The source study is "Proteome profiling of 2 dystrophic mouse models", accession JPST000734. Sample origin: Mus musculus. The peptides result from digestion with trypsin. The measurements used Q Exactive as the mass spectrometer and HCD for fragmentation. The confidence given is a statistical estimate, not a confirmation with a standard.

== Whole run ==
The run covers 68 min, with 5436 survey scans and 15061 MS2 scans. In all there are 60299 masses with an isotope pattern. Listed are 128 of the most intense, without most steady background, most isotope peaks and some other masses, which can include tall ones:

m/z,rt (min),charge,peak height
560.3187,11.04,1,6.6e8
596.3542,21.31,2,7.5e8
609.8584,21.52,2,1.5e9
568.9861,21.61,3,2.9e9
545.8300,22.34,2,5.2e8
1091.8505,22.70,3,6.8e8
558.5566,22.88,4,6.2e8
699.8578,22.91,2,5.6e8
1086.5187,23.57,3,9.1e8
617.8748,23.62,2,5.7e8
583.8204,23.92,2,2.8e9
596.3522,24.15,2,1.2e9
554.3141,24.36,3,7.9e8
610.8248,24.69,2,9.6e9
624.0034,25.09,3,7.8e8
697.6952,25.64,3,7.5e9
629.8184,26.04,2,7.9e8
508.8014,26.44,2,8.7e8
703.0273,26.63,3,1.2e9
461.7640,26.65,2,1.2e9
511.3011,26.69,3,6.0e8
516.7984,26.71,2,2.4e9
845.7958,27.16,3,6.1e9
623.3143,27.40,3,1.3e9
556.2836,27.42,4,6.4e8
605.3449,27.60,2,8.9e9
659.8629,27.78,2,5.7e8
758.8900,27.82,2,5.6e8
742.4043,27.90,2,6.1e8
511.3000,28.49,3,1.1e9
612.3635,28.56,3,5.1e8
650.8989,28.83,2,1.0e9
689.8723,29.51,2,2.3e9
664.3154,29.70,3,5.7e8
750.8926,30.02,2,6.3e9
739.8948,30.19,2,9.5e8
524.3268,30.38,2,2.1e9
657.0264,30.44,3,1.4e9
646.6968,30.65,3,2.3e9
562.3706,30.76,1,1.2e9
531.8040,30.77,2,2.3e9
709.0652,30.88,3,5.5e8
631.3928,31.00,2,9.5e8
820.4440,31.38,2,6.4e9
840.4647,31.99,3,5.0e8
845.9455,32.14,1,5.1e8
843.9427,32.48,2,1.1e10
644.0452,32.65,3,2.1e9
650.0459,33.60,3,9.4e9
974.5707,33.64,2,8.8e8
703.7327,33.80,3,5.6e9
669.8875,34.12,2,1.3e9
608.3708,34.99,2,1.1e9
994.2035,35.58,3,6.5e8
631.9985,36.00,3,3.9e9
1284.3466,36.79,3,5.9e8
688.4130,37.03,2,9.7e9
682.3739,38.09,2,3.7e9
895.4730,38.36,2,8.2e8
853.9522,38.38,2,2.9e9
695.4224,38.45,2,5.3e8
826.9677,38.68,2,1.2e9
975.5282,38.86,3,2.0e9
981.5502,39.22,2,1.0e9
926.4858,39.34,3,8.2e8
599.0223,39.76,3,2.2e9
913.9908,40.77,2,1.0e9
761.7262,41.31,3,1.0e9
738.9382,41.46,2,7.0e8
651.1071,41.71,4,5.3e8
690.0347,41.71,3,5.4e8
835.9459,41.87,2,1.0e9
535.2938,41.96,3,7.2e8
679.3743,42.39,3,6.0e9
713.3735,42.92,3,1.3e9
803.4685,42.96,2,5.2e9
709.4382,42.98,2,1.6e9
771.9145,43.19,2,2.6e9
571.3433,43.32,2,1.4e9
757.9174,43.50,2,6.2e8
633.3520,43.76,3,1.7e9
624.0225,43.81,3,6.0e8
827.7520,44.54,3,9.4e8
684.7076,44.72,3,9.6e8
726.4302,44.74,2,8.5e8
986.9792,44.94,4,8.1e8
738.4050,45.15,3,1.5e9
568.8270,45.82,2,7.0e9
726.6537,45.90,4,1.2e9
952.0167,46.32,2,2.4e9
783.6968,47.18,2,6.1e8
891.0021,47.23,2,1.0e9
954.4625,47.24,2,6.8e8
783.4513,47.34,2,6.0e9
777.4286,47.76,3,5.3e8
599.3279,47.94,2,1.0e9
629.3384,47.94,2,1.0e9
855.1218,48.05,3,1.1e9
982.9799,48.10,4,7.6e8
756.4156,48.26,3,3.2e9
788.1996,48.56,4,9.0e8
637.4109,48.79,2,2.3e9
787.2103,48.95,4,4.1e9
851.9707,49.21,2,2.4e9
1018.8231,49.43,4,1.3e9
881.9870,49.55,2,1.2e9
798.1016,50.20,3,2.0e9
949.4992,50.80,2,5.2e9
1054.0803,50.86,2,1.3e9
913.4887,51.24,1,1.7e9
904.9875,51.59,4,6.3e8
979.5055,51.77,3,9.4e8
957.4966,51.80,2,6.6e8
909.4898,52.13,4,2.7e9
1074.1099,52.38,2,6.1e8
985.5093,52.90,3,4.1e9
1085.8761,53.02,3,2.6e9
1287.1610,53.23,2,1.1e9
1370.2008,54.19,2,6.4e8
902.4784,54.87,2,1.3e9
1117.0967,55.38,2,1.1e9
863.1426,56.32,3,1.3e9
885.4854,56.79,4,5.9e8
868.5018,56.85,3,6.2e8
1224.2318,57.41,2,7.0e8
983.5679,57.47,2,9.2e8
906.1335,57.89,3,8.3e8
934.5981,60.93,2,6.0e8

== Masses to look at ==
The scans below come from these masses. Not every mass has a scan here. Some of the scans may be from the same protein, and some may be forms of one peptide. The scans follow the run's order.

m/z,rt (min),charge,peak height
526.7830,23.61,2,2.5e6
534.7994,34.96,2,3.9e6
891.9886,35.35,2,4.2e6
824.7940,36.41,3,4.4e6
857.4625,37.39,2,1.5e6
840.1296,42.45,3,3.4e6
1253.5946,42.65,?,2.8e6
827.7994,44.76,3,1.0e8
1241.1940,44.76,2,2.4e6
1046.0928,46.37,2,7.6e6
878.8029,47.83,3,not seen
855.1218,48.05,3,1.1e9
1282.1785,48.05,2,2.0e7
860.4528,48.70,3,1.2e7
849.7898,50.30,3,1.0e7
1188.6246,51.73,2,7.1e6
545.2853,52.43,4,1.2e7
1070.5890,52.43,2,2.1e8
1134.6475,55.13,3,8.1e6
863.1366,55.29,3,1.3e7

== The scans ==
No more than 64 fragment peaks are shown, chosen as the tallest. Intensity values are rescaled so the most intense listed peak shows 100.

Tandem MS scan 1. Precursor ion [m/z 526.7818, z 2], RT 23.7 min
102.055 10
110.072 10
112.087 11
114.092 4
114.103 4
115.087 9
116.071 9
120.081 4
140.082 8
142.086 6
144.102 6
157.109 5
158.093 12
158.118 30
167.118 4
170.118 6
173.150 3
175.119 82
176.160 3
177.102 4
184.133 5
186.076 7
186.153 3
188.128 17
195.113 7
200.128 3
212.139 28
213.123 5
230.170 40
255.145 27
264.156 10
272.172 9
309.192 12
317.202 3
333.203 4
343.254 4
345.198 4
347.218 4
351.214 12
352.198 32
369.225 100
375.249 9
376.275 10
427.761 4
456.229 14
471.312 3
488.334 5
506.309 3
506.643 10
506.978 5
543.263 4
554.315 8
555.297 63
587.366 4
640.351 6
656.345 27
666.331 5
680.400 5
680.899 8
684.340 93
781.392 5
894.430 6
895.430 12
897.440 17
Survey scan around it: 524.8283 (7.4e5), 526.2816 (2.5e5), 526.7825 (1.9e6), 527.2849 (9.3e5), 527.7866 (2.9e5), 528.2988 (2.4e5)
Likeliest peptide: (tmt)-DE(-h2o)VEPPR
Confidence: 50%
Could also be: (tmt)-D(-h2o)EVEPPR 35%
From: Titin (Ttn, A2ASS6)
Assignments, assuming the first:
* 102.055 = immonium E
* 112.087 = immonium R-NH3
* 157.109 = y1-H2O
* 158.093 = y1-NH3
* 167.118 = PP-CO internal
* 175.119 = y1
* 195.113 = PP internal
* 230.170 = whole tag
* 255.145 = y2-NH3
* 272.172 = y2
* 317.202 = a1
* 345.198 = b1
* 351.214 = y3-H2O
* 352.198 = y3-NH3
* 369.225 = y3
* 456.229 = b2
* 555.297 = b3
* 656.345 = a4
* 666.331 = b4-H2O
* 684.340 = b4
* 781.392 = b5

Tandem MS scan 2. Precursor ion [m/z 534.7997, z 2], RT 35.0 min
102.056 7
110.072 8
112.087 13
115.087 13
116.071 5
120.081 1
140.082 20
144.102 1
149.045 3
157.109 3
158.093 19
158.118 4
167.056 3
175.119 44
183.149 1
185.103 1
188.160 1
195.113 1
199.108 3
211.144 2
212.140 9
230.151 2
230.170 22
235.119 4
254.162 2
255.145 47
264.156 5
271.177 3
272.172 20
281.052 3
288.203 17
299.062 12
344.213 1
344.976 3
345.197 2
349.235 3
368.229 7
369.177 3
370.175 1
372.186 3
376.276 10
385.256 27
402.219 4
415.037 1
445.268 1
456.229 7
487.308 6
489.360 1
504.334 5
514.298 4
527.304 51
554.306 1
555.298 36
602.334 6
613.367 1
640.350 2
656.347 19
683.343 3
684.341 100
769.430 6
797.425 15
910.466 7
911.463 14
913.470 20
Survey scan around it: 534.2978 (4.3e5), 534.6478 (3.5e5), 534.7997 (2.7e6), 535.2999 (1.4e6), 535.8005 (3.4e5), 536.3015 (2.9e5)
Likeliest peptide: (tmt)-DE(-h2o)VELPR
Confidence: 60%
Could also be: (tmt)-D(-h2o)EVELPR 30%
From: Titin (Ttn, A2ASS6)
Assignments, assuming the first:
* 102.056 = immonium E
* 112.087 = immonium R-NH3
* 157.109 = y1-H2O
* 158.093 = y1-NH3
* 175.119 = y1
* 183.149 = LP-CO internal
* 211.144 = LP internal
* 230.170 = whole tag
* 254.162 = y2-H2O
* 255.145 = y2-NH3
* 272.172 = y2
* 345.197 = b1
* 368.229 = y3-NH3
* 385.256 = y3
* 456.229 = b2
* 514.298 = y4
* 527.304 = a3
* 555.298 = b3
* 613.367 = y5
* 656.347 = a4
* 684.341 = b4
* 769.430 = a5
* 797.425 = b5

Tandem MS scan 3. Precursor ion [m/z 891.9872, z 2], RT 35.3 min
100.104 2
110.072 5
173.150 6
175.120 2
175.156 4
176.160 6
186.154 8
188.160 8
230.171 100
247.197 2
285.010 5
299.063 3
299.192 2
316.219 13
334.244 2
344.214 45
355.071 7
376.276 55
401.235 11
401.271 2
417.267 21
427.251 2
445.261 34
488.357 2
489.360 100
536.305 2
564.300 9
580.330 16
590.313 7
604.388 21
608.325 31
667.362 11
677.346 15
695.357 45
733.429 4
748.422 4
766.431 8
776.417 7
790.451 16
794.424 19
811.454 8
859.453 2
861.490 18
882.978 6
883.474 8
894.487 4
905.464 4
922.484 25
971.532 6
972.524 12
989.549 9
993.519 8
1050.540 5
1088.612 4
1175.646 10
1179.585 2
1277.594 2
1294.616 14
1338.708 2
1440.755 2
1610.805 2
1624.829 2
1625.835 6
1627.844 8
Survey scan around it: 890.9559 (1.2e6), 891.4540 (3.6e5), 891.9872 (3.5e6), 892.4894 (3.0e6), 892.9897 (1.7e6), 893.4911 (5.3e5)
Likeliest peptide: (tmt)-NTYSVQAGEDLK(tmt)
Confidence: 99%
Could also be: none
From: Titin (Ttn, A2ASS6)
Assignments:
* 230.171 = whole tag
* 316.219 = a1
* 344.214 = b1
* 376.276 = y1
* 417.267 = a2
* 427.251 = b2-H2O
* 445.261 = b2
* 489.360 = y2
* 580.330 = a3
* 590.313 = b3-H2O
* 604.388 = y3
* 608.325 = b3
* 667.362 = a4
* 677.346 = b4-H2O
* 695.357 = b4
* 733.429 = y4
* 766.431 = a5
* 776.417 = b5-H2O
* 790.451 = y5
* 794.424 = b5
* 861.490 = y6
* 882.978 = p-H2O 2+
* 883.474 = p-NH3 2+
* 894.487 = a6
* 905.464 = b6-NH3
* 922.484 = b6
* 971.532 = y7-H2O
* 972.524 = y7-NH3
* 989.549 = y7
* 993.519 = b7
* 1050.540 = b8
* 1088.612 = y8
* 1175.646 = y9
* 1179.585 = b9
* 1277.594 = b10-NH3
* 1294.616 = b10
* 1338.708 = y10

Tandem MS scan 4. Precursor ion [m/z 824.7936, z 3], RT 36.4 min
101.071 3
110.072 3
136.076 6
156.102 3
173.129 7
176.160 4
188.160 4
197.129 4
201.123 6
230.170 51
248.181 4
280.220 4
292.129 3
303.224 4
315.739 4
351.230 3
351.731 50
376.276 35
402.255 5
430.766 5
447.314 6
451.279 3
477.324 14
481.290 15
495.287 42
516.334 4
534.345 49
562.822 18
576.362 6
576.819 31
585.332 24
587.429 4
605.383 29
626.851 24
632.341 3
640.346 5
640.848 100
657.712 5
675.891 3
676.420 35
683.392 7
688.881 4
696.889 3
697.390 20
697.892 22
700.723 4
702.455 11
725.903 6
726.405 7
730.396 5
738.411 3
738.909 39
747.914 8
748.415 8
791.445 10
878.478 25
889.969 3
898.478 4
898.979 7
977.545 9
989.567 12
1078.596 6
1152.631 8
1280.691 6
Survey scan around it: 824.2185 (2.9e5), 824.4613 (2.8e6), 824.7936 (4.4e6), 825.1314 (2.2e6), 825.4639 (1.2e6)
Likeliest peptide: (tmt)-K(tmt)DTGEYQLTVSN(deam)AAGTK(tmt) with an M+1 precursor
Confidence: 90%
Could also be: none
From: Titin (Ttn, A2ASS6)
Assignments:
* 101.071 = immonium Q
* 136.076 = immonium Y
* 173.129 = TV-CO internal
* 201.123 = TV internal
* 230.170 = whole tag
* 292.129 = YQ internal
* 351.731 = b2 2+
* 376.276 = y1
* 402.255 = b3 2+
* 430.766 = b4 2+
* 477.324 = y2
* 495.287 = b5 2+
* 516.334 = y3-H2O
* 534.345 = y3
* 576.819 = b6 2+
* 587.429 = b1
* 605.383 = y4
* 632.341 = b7-NH3 2+
* 640.848 = b7 2+
* 676.420 = y5
* 688.881 = b8-NH3 2+
* 697.390 = b8 2+
* 697.892 = b8 2+ isotope
* 702.455 = b2
* 738.909 = b9-H2O 2+
* 747.914 = b9 2+
* 748.415 = b9 2+ isotope
* 791.445 = y6
* 878.478 = y7
* 889.969 = b12-NH3 2+
* 898.478 = b12 2+
* 898.979 = b12 2+ isotope
* 977.545 = y8
* 989.567 = b5
* 1078.596 = y9
* 1152.631 = b6
* 1280.691 = b7

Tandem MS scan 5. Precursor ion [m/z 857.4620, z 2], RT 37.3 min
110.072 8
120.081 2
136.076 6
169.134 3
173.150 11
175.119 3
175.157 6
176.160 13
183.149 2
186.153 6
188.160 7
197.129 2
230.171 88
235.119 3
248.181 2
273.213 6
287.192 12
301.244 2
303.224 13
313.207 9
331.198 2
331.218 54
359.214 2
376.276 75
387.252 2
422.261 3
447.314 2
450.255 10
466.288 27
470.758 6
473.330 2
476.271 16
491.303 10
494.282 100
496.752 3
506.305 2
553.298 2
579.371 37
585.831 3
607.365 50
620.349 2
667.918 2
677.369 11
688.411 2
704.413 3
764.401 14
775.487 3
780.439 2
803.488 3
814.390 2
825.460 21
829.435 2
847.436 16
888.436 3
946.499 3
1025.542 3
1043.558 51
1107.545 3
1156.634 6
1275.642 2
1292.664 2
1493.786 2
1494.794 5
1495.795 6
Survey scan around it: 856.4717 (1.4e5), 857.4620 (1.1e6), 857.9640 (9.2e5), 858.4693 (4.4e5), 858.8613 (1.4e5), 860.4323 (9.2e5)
Likeliest peptide: (tmt)-TYIPVM(ox)SGEN(deam)K(tmt)
Confidence: 99%
Could also be: none
From: Titin (Ttn, A2ASS6)
Assignments:
* 136.076 = immonium Y
* 169.134 = PV-CO internal
* 197.129 = PV internal
* 230.171 = whole tag
* 303.224 = a1
* 331.218 = b1
* 376.276 = y1
* 466.288 = a2
* 476.271 = b2-H2O
* 491.303 = y2
* 494.282 = b2
* 496.752 = y7-H2O 2+
* 579.371 = a3
* 607.365 = b3
* 620.349 = y3
* 677.369 = y4
* 704.413 = b4
* 764.401 = y5
* 775.487 = a5
* 803.488 = b5
* 825.460 = p-CH4SO 2+
* 847.436 = y6-CH4SO
* 946.499 = y7-CH4SO
* 1043.558 = y8-CH4SO

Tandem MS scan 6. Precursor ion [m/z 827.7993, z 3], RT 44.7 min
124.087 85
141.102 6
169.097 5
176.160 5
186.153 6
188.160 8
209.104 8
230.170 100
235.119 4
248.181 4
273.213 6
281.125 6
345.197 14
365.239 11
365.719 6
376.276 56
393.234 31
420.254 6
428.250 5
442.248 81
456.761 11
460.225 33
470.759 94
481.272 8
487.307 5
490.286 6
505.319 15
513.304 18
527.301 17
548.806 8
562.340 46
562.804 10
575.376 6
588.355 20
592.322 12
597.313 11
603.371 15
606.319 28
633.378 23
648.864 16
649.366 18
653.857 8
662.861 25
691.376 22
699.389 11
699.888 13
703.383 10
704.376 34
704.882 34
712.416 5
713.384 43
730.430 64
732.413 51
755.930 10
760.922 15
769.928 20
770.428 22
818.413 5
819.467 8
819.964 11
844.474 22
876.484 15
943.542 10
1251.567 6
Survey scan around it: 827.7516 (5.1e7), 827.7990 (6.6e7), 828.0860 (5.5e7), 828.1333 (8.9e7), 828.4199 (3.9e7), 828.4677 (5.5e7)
Likeliest peptide: (tmt)-DDSGK(tmt)YSLTLVNPAGEK(tmt)
Confidence: 99%
Could also be: none
From: Titin (Ttn, A2ASS6)
Assignments:
* 141.102 = PA-CO internal
* 169.097 = PA internal
* 230.170 = whole tag
* 345.197 = b1
* 365.719 = y5 2+
* 376.276 = y1
* 428.250 = TLVN internal
* 460.225 = b2
* 481.272 = b5 2+
* 487.307 = y2-H2O
* 505.319 = y2
* 562.340 = y3
* 562.804 = b6 2+
* 597.313 = b7-H2O 2+
* 606.319 = b7 2+
* 633.378 = y4
* 653.857 = b8-H2O 2+
* 662.861 = b8 2+
* 704.376 = b9-H2O 2+
* 704.882 = b9-H2O 2+ isotope
* 712.416 = y5-H2O
* 713.384 = b9 2+
* 730.430 = y5
* 769.928 = b10 2+
* 770.428 = b10 2+ isotope
* 819.467 = b11 2+
* 819.964 = b11 2+ isotope
* 844.474 = y6
* 876.484 = b12 2+
* 943.542 = y7

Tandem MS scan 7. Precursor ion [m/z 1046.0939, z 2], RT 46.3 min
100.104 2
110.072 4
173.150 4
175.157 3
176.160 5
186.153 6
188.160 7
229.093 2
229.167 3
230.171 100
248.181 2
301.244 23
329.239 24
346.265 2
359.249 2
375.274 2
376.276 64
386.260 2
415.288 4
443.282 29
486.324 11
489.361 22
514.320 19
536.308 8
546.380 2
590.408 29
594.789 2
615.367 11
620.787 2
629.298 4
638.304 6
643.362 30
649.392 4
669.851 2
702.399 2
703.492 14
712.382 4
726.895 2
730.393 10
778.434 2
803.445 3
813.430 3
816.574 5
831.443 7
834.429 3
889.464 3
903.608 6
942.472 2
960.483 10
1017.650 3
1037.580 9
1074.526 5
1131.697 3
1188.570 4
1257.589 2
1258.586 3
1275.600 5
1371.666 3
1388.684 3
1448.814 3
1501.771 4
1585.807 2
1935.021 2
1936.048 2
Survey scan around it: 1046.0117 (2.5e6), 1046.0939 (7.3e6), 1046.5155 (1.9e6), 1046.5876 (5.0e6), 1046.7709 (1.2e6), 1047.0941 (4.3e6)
Likeliest peptide: (tmt)-VNAESTENNSLLTIK(tmt)
Confidence: 99%
Could also be: none
From: Titin (Ttn, A2ASS6)
Assignments:
* 229.093 = NN internal
* 230.171 = whole tag
* 301.244 = a1
* 329.239 = b1
* 359.249 = y1-NH3
* 376.276 = y1
* 415.288 = a2
* 443.282 = b2
* 486.324 = a3
* 489.361 = y2
* 514.320 = b3
* 590.408 = y3
* 615.367 = a4
* 643.362 = b4
* 702.399 = a5
* 703.492 = y4
* 712.382 = b5-H2O
* 730.393 = b5
* 803.445 = a6
* 813.430 = b6-H2O
* 816.574 = y5
* 831.443 = b6
* 903.608 = y6
* 942.472 = b7-H2O
* 960.483 = b7
* 1017.650 = y7
* 1037.580 = p-NH3 2+
* 1074.526 = b8
* 1131.697 = y8
* 1188.570 = b9
* 1257.589 = b10-H2O
* 1258.586 = b10-NH3
* 1275.600 = b10
* 1371.666 = b11-NH3
* 1388.684 = b11
* 1448.814 = y11
* 1501.771 = b12

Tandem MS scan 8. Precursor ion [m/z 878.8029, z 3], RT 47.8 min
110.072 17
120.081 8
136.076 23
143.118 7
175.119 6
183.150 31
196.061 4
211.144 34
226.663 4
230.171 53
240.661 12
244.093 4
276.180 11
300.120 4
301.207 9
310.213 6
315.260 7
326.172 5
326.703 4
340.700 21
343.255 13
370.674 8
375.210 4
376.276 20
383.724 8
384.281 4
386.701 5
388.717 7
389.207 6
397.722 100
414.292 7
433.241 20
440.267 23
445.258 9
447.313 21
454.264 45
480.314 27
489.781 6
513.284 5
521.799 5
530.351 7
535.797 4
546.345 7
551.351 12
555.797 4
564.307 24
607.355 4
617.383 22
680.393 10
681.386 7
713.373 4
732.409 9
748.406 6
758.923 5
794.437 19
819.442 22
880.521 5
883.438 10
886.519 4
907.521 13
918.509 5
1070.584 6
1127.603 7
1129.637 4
Likeliest peptide: (tmt)-IHAENLYGISDPLVSDSM(ox)K(tmt)A
Confidence: 99%
Could also be: none
From: Titin (Ttn, A2ASS6)
Assignments:
* 110.072 = immonium H
* 136.076 = immonium Y
* 183.150 = PL-CO internal
* 211.144 = PL internal
* 230.171 = whole tag
* 240.661 = b2 2+
* 244.093 = EN internal
* 276.180 = b3 2+
* 300.120 = SDP internal
* 310.213 = PLV internal
* 315.260 = a1
* 326.172 = DPL internal
* 340.700 = b4 2+
* 343.255 = b1
* 388.717 = b5-H2O 2+
* 389.207 = b5-NH3 2+
* 397.722 = b5 2+
* 445.258 = b6-H2O 2+
* 447.313 = y2
* 454.264 = b6 2+
* 480.314 = b2
* 530.351 = y3-CH4SO
* 535.797 = b7 2+
* 551.351 = b3
* 555.797 = b8-NH3 2+
* 564.307 = b8 2+
* 617.383 = y4-CH4SO
* 680.393 = b4
* 681.386 = y4
* 732.409 = y5-CH4SO
* 794.437 = b5
* 819.442 = y6-CH4SO
* 883.438 = y6
* 907.521 = b6
* 918.509 = y7-CH4SO
* 1070.584 = b7
* 1127.603 = b8

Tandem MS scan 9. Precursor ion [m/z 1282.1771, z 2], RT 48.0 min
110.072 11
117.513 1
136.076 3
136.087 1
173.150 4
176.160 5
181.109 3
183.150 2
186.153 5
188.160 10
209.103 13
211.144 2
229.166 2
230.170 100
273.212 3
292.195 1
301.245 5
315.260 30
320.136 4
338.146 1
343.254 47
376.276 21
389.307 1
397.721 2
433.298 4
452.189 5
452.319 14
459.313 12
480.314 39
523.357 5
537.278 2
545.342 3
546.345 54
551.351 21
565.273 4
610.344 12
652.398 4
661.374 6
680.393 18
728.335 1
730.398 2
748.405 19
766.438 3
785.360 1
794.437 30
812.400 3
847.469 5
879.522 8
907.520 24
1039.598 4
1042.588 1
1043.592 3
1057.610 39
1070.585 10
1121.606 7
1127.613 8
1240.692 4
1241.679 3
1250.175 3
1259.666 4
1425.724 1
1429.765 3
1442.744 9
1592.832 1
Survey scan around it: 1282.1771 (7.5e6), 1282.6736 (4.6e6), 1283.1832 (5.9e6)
Compared with scan 8, the neutral mass is about 71.05 Da lighter. Recurring here: scan 8's b1, b2, b3, b4, b5, b6, b7 and b8. Moved by the same mass: that scan's y2 to 376.276 (y1 here), y4 to 610.344 (y3 here), y6 to 812.400 (y5 here).
Likeliest peptide: (tmt)-IHAENLYGISDPLVSDSM(ox)K(tmt)
Confidence: 99%
Could also be: none
From: Titin (Ttn, A2ASS6)
Assignments:
* 110.072 = immonium H
* 136.076 = immonium Y
* 181.109 = HA-CO internal
* 183.150 = PL-CO internal
* 209.103 = HA internal
* 211.144 = PL internal
* 230.170 = whole tag
* 315.260 = a1
* 320.136 = HAE-H2O internal
* 338.146 = HAE internal
* 343.254 = b1
* 376.276 = y1
* 452.189 = HAEN internal
* 452.319 = a2
* 459.313 = y2-CH4SO
* 480.314 = b2
* 523.357 = a3
* 546.345 = y3-CH4SO
* 551.351 = b3
* 610.344 = y3
* 652.398 = a4
* 661.374 = y4-CH4SO
* 680.393 = b4
* 748.405 = y5-CH4SO
* 766.438 = a5
* 794.437 = b5
* 812.400 = y5
* 847.469 = y6-CH4SO
* 879.522 = a6
* 907.520 = b6
* 1042.588 = a7
* 1057.610 = y8-CH4SO
* 1070.585 = b7
* 1121.606 = y8
* 1127.613 = b8
* 1240.692 = b9
* 1250.175 = p-CH4SO 2+
* 1259.666 = y10-CH4SO
* 1425.724 = b11-NH3
* 1429.765 = y12-CH4SO
* 1442.744 = b11
* 1592.832 = y13-CH4SO

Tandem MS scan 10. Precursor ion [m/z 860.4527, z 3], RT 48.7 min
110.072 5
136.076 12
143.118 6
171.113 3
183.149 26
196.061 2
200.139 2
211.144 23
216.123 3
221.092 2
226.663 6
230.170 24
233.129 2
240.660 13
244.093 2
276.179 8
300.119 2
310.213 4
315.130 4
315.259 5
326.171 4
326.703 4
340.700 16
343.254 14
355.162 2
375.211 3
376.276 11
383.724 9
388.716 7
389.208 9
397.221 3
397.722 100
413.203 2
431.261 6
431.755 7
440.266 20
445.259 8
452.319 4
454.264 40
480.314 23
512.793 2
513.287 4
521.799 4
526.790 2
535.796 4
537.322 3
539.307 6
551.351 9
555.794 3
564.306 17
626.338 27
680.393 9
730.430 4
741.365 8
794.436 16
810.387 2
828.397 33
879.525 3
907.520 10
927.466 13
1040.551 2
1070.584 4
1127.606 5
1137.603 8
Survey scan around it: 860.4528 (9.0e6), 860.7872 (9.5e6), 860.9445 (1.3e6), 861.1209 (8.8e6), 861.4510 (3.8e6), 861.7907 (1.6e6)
Compared with scan 9, this peptide measures about 16.00 Da heavier. The peaks in common include scan 9's b2, b3, b4, b5, b6, b7, b8 and y1. Shifted by that mass: scan 9's y3 to 626.338, y5 to 828.397, y8 to 1137.603.
Likeliest peptide: (tmt)-IHAENLYGISDPLVSDSM(diox)K(tmt)
Confidence: 90%
Could also be: none
From: Titin (Ttn, A2ASS6)
Assignments:
* 110.072 = immonium H
* 136.076 = immonium Y
* 143.118 = GI-CO internal
* 171.113 = GI internal
* 183.149 = PL-CO internal
* 211.144 = PL internal
* 221.092 = YG internal
* 230.170 = whole tag
* 240.660 = b2 2+
* 244.093 = EN internal
* 276.179 = b3 2+
* 300.119 = SDP internal
* 310.213 = PLV internal
* 315.130 = AEN internal
* 315.259 = a1
* 326.171 = DPL internal
* 340.700 = b4 2+
* 343.254 = b1
* 376.276 = y1
* 388.716 = b5-H2O 2+
* 389.208 = b5-NH3 2+
* 397.722 = b5 2+
* 413.203 = ISDP internal
* 445.259 = b6-H2O 2+
* 452.319 = a2
* 454.264 = b6 2+
* 480.314 = b2
* 526.790 = b7-H2O 2+
* 535.796 = b7 2+
* 539.307 = y2
* 551.351 = b3
* 555.794 = b8-NH3 2+
* 564.306 = b8 2+
* 626.338 = y3
* 680.393 = b4
* 741.365 = y4
* 794.436 = b5
* 810.387 = y5-H2O
* 828.397 = y5
* 879.525 = a6
* 907.520 = b6
* 927.466 = y6
* 1040.551 = y7
* 1070.584 = b7
* 1127.606 = b8
* 1137.603 = y8

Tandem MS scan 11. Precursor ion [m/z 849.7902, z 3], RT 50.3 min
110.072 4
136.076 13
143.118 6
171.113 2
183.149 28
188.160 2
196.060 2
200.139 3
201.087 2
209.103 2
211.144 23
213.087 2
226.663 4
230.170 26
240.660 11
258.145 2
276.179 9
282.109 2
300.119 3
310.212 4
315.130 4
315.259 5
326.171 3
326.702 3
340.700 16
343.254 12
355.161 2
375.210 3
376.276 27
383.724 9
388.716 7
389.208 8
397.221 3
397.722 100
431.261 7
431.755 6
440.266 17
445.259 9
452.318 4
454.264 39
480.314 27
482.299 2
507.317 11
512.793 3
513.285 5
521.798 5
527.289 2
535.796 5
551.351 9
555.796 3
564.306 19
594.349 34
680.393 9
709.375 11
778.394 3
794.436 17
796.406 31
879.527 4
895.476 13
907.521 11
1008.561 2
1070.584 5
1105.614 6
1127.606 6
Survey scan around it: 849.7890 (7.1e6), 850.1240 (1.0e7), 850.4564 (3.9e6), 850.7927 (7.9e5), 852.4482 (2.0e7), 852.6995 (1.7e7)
Relative to scan 9, this peptide measures about 15.99 Da lighter. The peaks in common include scan 9's b2, b3, b4, b5, b6, b7, b8 and y1. Shifted by that mass: scan 9's y3 to 594.349, y5 to 796.406, y8 to 1105.614.
Likeliest peptide: (tmt)-IHAENLYGISDPLVSDSMK(tmt)
Confidence: 99%
Could also be: none
From: Titin (Ttn, A2ASS6)
Assignments:
* 110.072 = immonium H
* 136.076 = immonium Y
* 143.118 = GI-CO internal
* 171.113 = GI internal
* 183.149 = PL-CO internal
* 201.087 = AE internal
* 209.103 = HA internal
* 211.144 = PL internal
* 213.087 = DP internal
* 230.170 = whole tag
* 240.660 = b2 2+
* 258.145 = GIS internal
* 276.179 = b3 2+
* 282.109 = SDP-H2O internal
* 300.119 = SDP internal
* 310.212 = PLV internal
* 315.130 = AEN internal
* 315.259 = a1
* 326.171 = DPL internal
* 340.700 = b4 2+
* 343.254 = b1
* 376.276 = y1
* 388.716 = b5-H2O 2+
* 389.208 = b5-NH3 2+
* 397.722 = b5 2+
* 445.259 = b6-H2O 2+
* 452.318 = a2
* 454.264 = b6 2+
* 480.314 = b2
* 507.317 = y2
* 535.796 = b7 2+
* 551.351 = b3
* 555.796 = b8-NH3 2+
* 564.306 = b8 2+
* 594.349 = y3
* 680.393 = b4
* 709.375 = y4
* 778.394 = y5-H2O
* 794.436 = b5
* 796.406 = y5
* 879.527 = a6
* 895.476 = y6
* 907.521 = b6
* 1008.561 = y7
* 1070.584 = b7
* 1105.614 = y8
* 1127.606 = b8

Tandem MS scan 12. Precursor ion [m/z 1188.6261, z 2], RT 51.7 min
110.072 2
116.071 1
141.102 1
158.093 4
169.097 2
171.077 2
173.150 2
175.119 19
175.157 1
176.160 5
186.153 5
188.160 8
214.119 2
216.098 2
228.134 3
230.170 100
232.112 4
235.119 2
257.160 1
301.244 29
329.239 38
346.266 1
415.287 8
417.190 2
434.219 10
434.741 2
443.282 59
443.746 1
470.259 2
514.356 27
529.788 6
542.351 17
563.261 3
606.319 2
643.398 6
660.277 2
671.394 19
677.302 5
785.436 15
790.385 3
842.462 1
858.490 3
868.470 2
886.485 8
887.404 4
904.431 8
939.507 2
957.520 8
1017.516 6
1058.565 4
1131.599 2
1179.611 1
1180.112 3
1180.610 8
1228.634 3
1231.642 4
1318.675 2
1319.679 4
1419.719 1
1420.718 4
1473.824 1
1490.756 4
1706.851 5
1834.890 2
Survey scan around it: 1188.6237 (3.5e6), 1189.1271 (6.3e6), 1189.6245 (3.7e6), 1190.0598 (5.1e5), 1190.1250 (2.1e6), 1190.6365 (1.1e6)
Likeliest peptide: (tmt)-VNVENTATSTILNINEC(cam)VR
Confidence: 99%
Could also be: none
From: Titin (Ttn, A2ASS6)
Assignments:
* 158.093 = y1-NH3
* 175.119 = y1
* 214.119 = NV internal
* 216.098 = NT internal
* 228.134 = LN internal
* 230.170 = whole tag
* 257.160 = y2-NH3
* 301.244 = a1
* 329.239 = b1
* 415.287 = a2
* 417.190 = y3-NH3
* 434.219 = y3
* 443.282 = b2
* 514.356 = a3
* 542.351 = b3
* 563.261 = y4
* 643.398 = a4
* 660.277 = y5-NH3
* 671.394 = b4
* 677.302 = y5
* 785.436 = b5
* 790.385 = y6
* 858.490 = a6
* 868.470 = b6-H2O
* 886.485 = b6
* 887.404 = y7-NH3
* 904.431 = y7
* 939.507 = b7-H2O
* 957.520 = b7
* 1017.516 = y8
* 1058.565 = b8
* 1179.611 = p-H2O 2+
* 1180.112 = p-NH3 2+
* 1180.610 = p-NH3 2+ isotope
* 1228.634 = b10-H2O
* 1231.642 = y10
* 1318.675 = y11
* 1419.719 = y12
* 1490.756 = y13
* 1834.890 = y16

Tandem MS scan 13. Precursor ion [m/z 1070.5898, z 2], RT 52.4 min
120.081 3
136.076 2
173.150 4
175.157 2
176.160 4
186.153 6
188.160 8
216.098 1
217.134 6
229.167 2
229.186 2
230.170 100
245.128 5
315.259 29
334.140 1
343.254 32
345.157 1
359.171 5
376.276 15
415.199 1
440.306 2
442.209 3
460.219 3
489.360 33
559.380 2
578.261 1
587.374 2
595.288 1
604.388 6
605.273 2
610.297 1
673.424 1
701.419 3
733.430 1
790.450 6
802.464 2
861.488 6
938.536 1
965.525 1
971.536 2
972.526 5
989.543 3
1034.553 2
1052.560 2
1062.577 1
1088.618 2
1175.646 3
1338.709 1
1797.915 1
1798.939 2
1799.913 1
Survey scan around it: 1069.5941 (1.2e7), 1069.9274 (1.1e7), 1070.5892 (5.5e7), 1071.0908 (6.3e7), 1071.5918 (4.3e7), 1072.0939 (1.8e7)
Relative to scan 3, this peptide measures about 357.21 Da heavier. Recurring here: that scan's y3, y4, y5, y6, y7, y8, y9 and y10. Moved by the same mass: scan 3's b1 to 701.419 (b4 here), b2 to 802.464 (b5 here), b3 to 965.525 (b6 here), b4 to 1052.560 (b7 here).
Likeliest peptide: (tmt)-LPFNTYSVQAGEDLK(tmt)
Confidence: 99%
Could also be: none
From: Titin (Ttn, A2ASS6)
Assignments:
* 120.081 = immonium F
* 136.076 = immonium Y
* 216.098 = NT internal
* 217.134 = PF-CO internal
* 230.170 = whole tag
* 245.128 = PF internal
* 315.259 = a1
* 343.254 = b1
* 359.171 = PFN internal
* 376.276 = y1
* 440.306 = b2
* 460.219 = PFNT internal
* 489.360 = y2
* 559.380 = a3
* 587.374 = b3
* 604.388 = y3
* 673.424 = a4
* 701.419 = b4
* 733.430 = y4
* 790.450 = y5
* 802.464 = b5
* 861.488 = y6
* 965.525 = b6
* 971.536 = y7-H2O
* 972.526 = y7-NH3
* 989.543 = y7
* 1034.553 = b7-H2O
* 1052.560 = b7
* 1088.618 = y8
* 1175.646 = y9
* 1338.709 = y10
* 1797.915 = y14

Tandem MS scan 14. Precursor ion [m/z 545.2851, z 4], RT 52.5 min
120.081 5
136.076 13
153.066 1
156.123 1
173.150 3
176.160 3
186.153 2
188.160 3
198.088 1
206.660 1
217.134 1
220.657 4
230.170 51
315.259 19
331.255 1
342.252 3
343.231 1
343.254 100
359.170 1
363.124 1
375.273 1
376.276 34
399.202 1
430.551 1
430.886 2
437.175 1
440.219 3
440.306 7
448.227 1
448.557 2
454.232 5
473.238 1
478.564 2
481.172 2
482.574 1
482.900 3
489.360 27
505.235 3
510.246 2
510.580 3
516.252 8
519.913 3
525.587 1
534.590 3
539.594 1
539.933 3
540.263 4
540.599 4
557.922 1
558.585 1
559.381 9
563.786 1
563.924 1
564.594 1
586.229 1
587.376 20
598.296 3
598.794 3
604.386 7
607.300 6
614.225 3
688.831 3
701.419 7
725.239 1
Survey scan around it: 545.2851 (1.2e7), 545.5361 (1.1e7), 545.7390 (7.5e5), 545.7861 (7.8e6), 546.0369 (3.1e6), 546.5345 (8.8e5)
Relative to scan 13, the neutral mass is about 37.95 Da heavier. Shared peaks include scan 13's b1, b2, b3, b4, y1, y2 and y3.
Likeliest peptide: (tmt)-LPFNTYSVQAGEDLK(tmt) with a calcium ion in place of two protons (+37.947 Da) (unlocalised)
Confidence: 90%
Could also be: none
From: Titin (Ttn, A2ASS6)
Assignments:
* 120.081 = immonium F
* 136.076 = immonium Y
* 230.170 = whole tag
* 315.259 = a1
* 343.254 = b1
* 359.170 = PFN internal
* 376.276 = y1
* 440.306 = b2
* 489.360 = y2
* 559.381 = a3
* 563.786 = y8 2+
* 587.376 = b3
* 598.296 = y9-H2O 2+
* 598.794 = y9-H2O 2+ isotope
* 604.386 = y3
* 607.300 = y9 2+
* 688.831 = y10 2+
* 701.419 = b4

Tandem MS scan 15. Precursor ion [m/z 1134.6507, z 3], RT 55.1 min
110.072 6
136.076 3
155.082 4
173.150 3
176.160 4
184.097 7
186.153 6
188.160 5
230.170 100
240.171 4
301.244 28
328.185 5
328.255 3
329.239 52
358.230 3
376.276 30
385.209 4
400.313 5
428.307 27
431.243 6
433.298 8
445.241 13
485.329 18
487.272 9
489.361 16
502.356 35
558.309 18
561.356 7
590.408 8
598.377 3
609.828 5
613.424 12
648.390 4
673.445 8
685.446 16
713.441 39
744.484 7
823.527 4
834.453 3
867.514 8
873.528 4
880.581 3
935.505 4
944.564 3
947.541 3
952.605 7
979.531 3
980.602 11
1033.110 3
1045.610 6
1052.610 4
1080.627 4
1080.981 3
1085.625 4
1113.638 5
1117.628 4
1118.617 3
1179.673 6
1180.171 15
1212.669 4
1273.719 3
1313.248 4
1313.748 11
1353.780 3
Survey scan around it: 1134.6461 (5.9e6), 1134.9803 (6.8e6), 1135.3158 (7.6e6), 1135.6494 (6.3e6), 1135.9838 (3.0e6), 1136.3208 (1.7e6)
Likeliest peptide: (tmt)-VVGK(succ)PGIPTGPIK(tmt)FDEVTAEAM(ox)TLK(tmt)
Confidence: 35%
Could also be: none of these 65%
From: Titin (Ttn, A2ASS6), if the peptide is right
Assignments:
* 230.170 = whole tag
* 301.244 = a1
* 329.239 = b1
* 376.276 = y1
* 385.209 = VGK(succ) internal
* 400.313 = a2
* 428.307 = b2
* 485.329 = b3
* 489.361 = y2
* 590.408 = y3
* 673.445 = y4-CH4SO
* 685.446 = a4
* 713.441 = b4
* 744.484 = y5-CH4SO
* 823.527 = PTGPIK(tmt) internal
* 867.514 = b6
* 873.528 = y6-CH4SO
* 944.564 = y7-CH4SO
* 952.605 = a7
* 980.602 = b7
* 1033.110 = b15 2+
* 1045.610 = y8-CH4SO
* 1273.719 = y10-CH4SO

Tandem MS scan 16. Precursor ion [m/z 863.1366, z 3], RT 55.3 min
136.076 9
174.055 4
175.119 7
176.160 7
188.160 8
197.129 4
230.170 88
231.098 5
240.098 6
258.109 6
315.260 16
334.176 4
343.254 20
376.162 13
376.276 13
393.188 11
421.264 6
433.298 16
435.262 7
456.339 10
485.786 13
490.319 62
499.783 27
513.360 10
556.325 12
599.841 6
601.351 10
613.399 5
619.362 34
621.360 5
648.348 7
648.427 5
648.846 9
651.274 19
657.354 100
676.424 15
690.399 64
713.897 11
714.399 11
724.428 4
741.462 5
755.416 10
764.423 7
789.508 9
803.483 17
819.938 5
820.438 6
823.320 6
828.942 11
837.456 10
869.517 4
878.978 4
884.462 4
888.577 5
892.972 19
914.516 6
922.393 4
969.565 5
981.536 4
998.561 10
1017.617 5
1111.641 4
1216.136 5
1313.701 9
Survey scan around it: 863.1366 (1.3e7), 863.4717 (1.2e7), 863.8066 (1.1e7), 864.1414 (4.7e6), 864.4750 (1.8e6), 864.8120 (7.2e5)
Likeliest peptide: (tmt)-ILGYIVEYQK(tmt)VGDEEW(diox)R
Confidence: 90%
Could also be: none
From: Titin (Ttn, A2ASS6)
Assignments:
* 136.076 = immonium Y
* 175.119 = y1
* 230.170 = whole tag
* 315.260 = a1
* 343.254 = b1
* 376.162 = y2-NH3
* 393.188 = y2
* 456.339 = b2
* 513.360 = b3
* 648.427 = a4
* 651.274 = y4
* 676.424 = b4
* 789.508 = b5
* 823.320 = y6
* 888.577 = b6
* 922.393 = y7
* 1017.617 = b7

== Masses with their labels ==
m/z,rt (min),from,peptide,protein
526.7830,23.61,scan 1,(tmt)-DE(-h2o)VEPPR (site uncertain),Ttn
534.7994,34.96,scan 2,(tmt)-DE(-h2o)VELPR (site uncertain),Ttn
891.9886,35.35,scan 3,(tmt)-NTYSVQAGEDLK(tmt),Ttn
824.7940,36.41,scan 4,(tmt)-K(tmt)DTGEYQLTVSN(deam)AAGTK(tmt) with an M+1 precursor,Ttn
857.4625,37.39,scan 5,(tmt)-TYIPVM(ox)SGEN(deam)K(tmt),Ttn
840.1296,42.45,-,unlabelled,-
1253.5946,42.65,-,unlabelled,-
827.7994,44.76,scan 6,(tmt)-DDSGK(tmt)YSLTLVNPAGEK(tmt),Ttn
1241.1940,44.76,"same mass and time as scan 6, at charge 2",(tmt)-DDSGK(tmt)YSLTLVNPAGEK(tmt),Ttn
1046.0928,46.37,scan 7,(tmt)-VNAESTENNSLLTIK(tmt),Ttn
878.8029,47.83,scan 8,(tmt)-IHAENLYGISDPLVSDSM(ox)K(tmt)A,Ttn
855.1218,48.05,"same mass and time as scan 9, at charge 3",(tmt)-IHAENLYGISDPLVSDSM(ox)K(tmt),Ttn
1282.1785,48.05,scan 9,(tmt)-IHAENLYGISDPLVSDSM(ox)K(tmt),Ttn
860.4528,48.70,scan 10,(tmt)-IHAENLYGISDPLVSDSM(diox)K(tmt),Ttn
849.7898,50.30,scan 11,(tmt)-IHAENLYGISDPLVSDSMK(tmt),Ttn
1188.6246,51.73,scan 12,(tmt)-VNVENTATSTILNINEC(cam)VR,Ttn
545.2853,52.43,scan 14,(tmt)-LPFNTYSVQAGEDLK(tmt) + a calcium ion in place of two protons (+37.947 Da) (site open),Ttn
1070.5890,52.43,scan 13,(tmt)-LPFNTYSVQAGEDLK(tmt),Ttn
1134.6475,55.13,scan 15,(tmt)-VVGK(succ)PGIPTGPIK(tmt)FDEVTAEAM(ox)TLK(tmt) (only a guess),"Ttn, if the peptide is right"
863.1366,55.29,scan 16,(tmt)-ILGYIVEYQK(tmt)VGDEEW(diox)R,Ttn

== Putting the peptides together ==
- Scans 1, 2, 3, 4, 5, 6, 7, 8, 9, 10, 11, 12, 13, 14 and 16: 12 peptides of Titin (Ttn, A2ASS6). These scans cover residues 16314-16324, 18775-18794, 18933-18949, 19365-19381, 20460-20476, 22901-22919, 23983-23997, 24325-24331, 25407-25413 and 26105-26119 of its 35213 residues. Scan 15 may belong here too.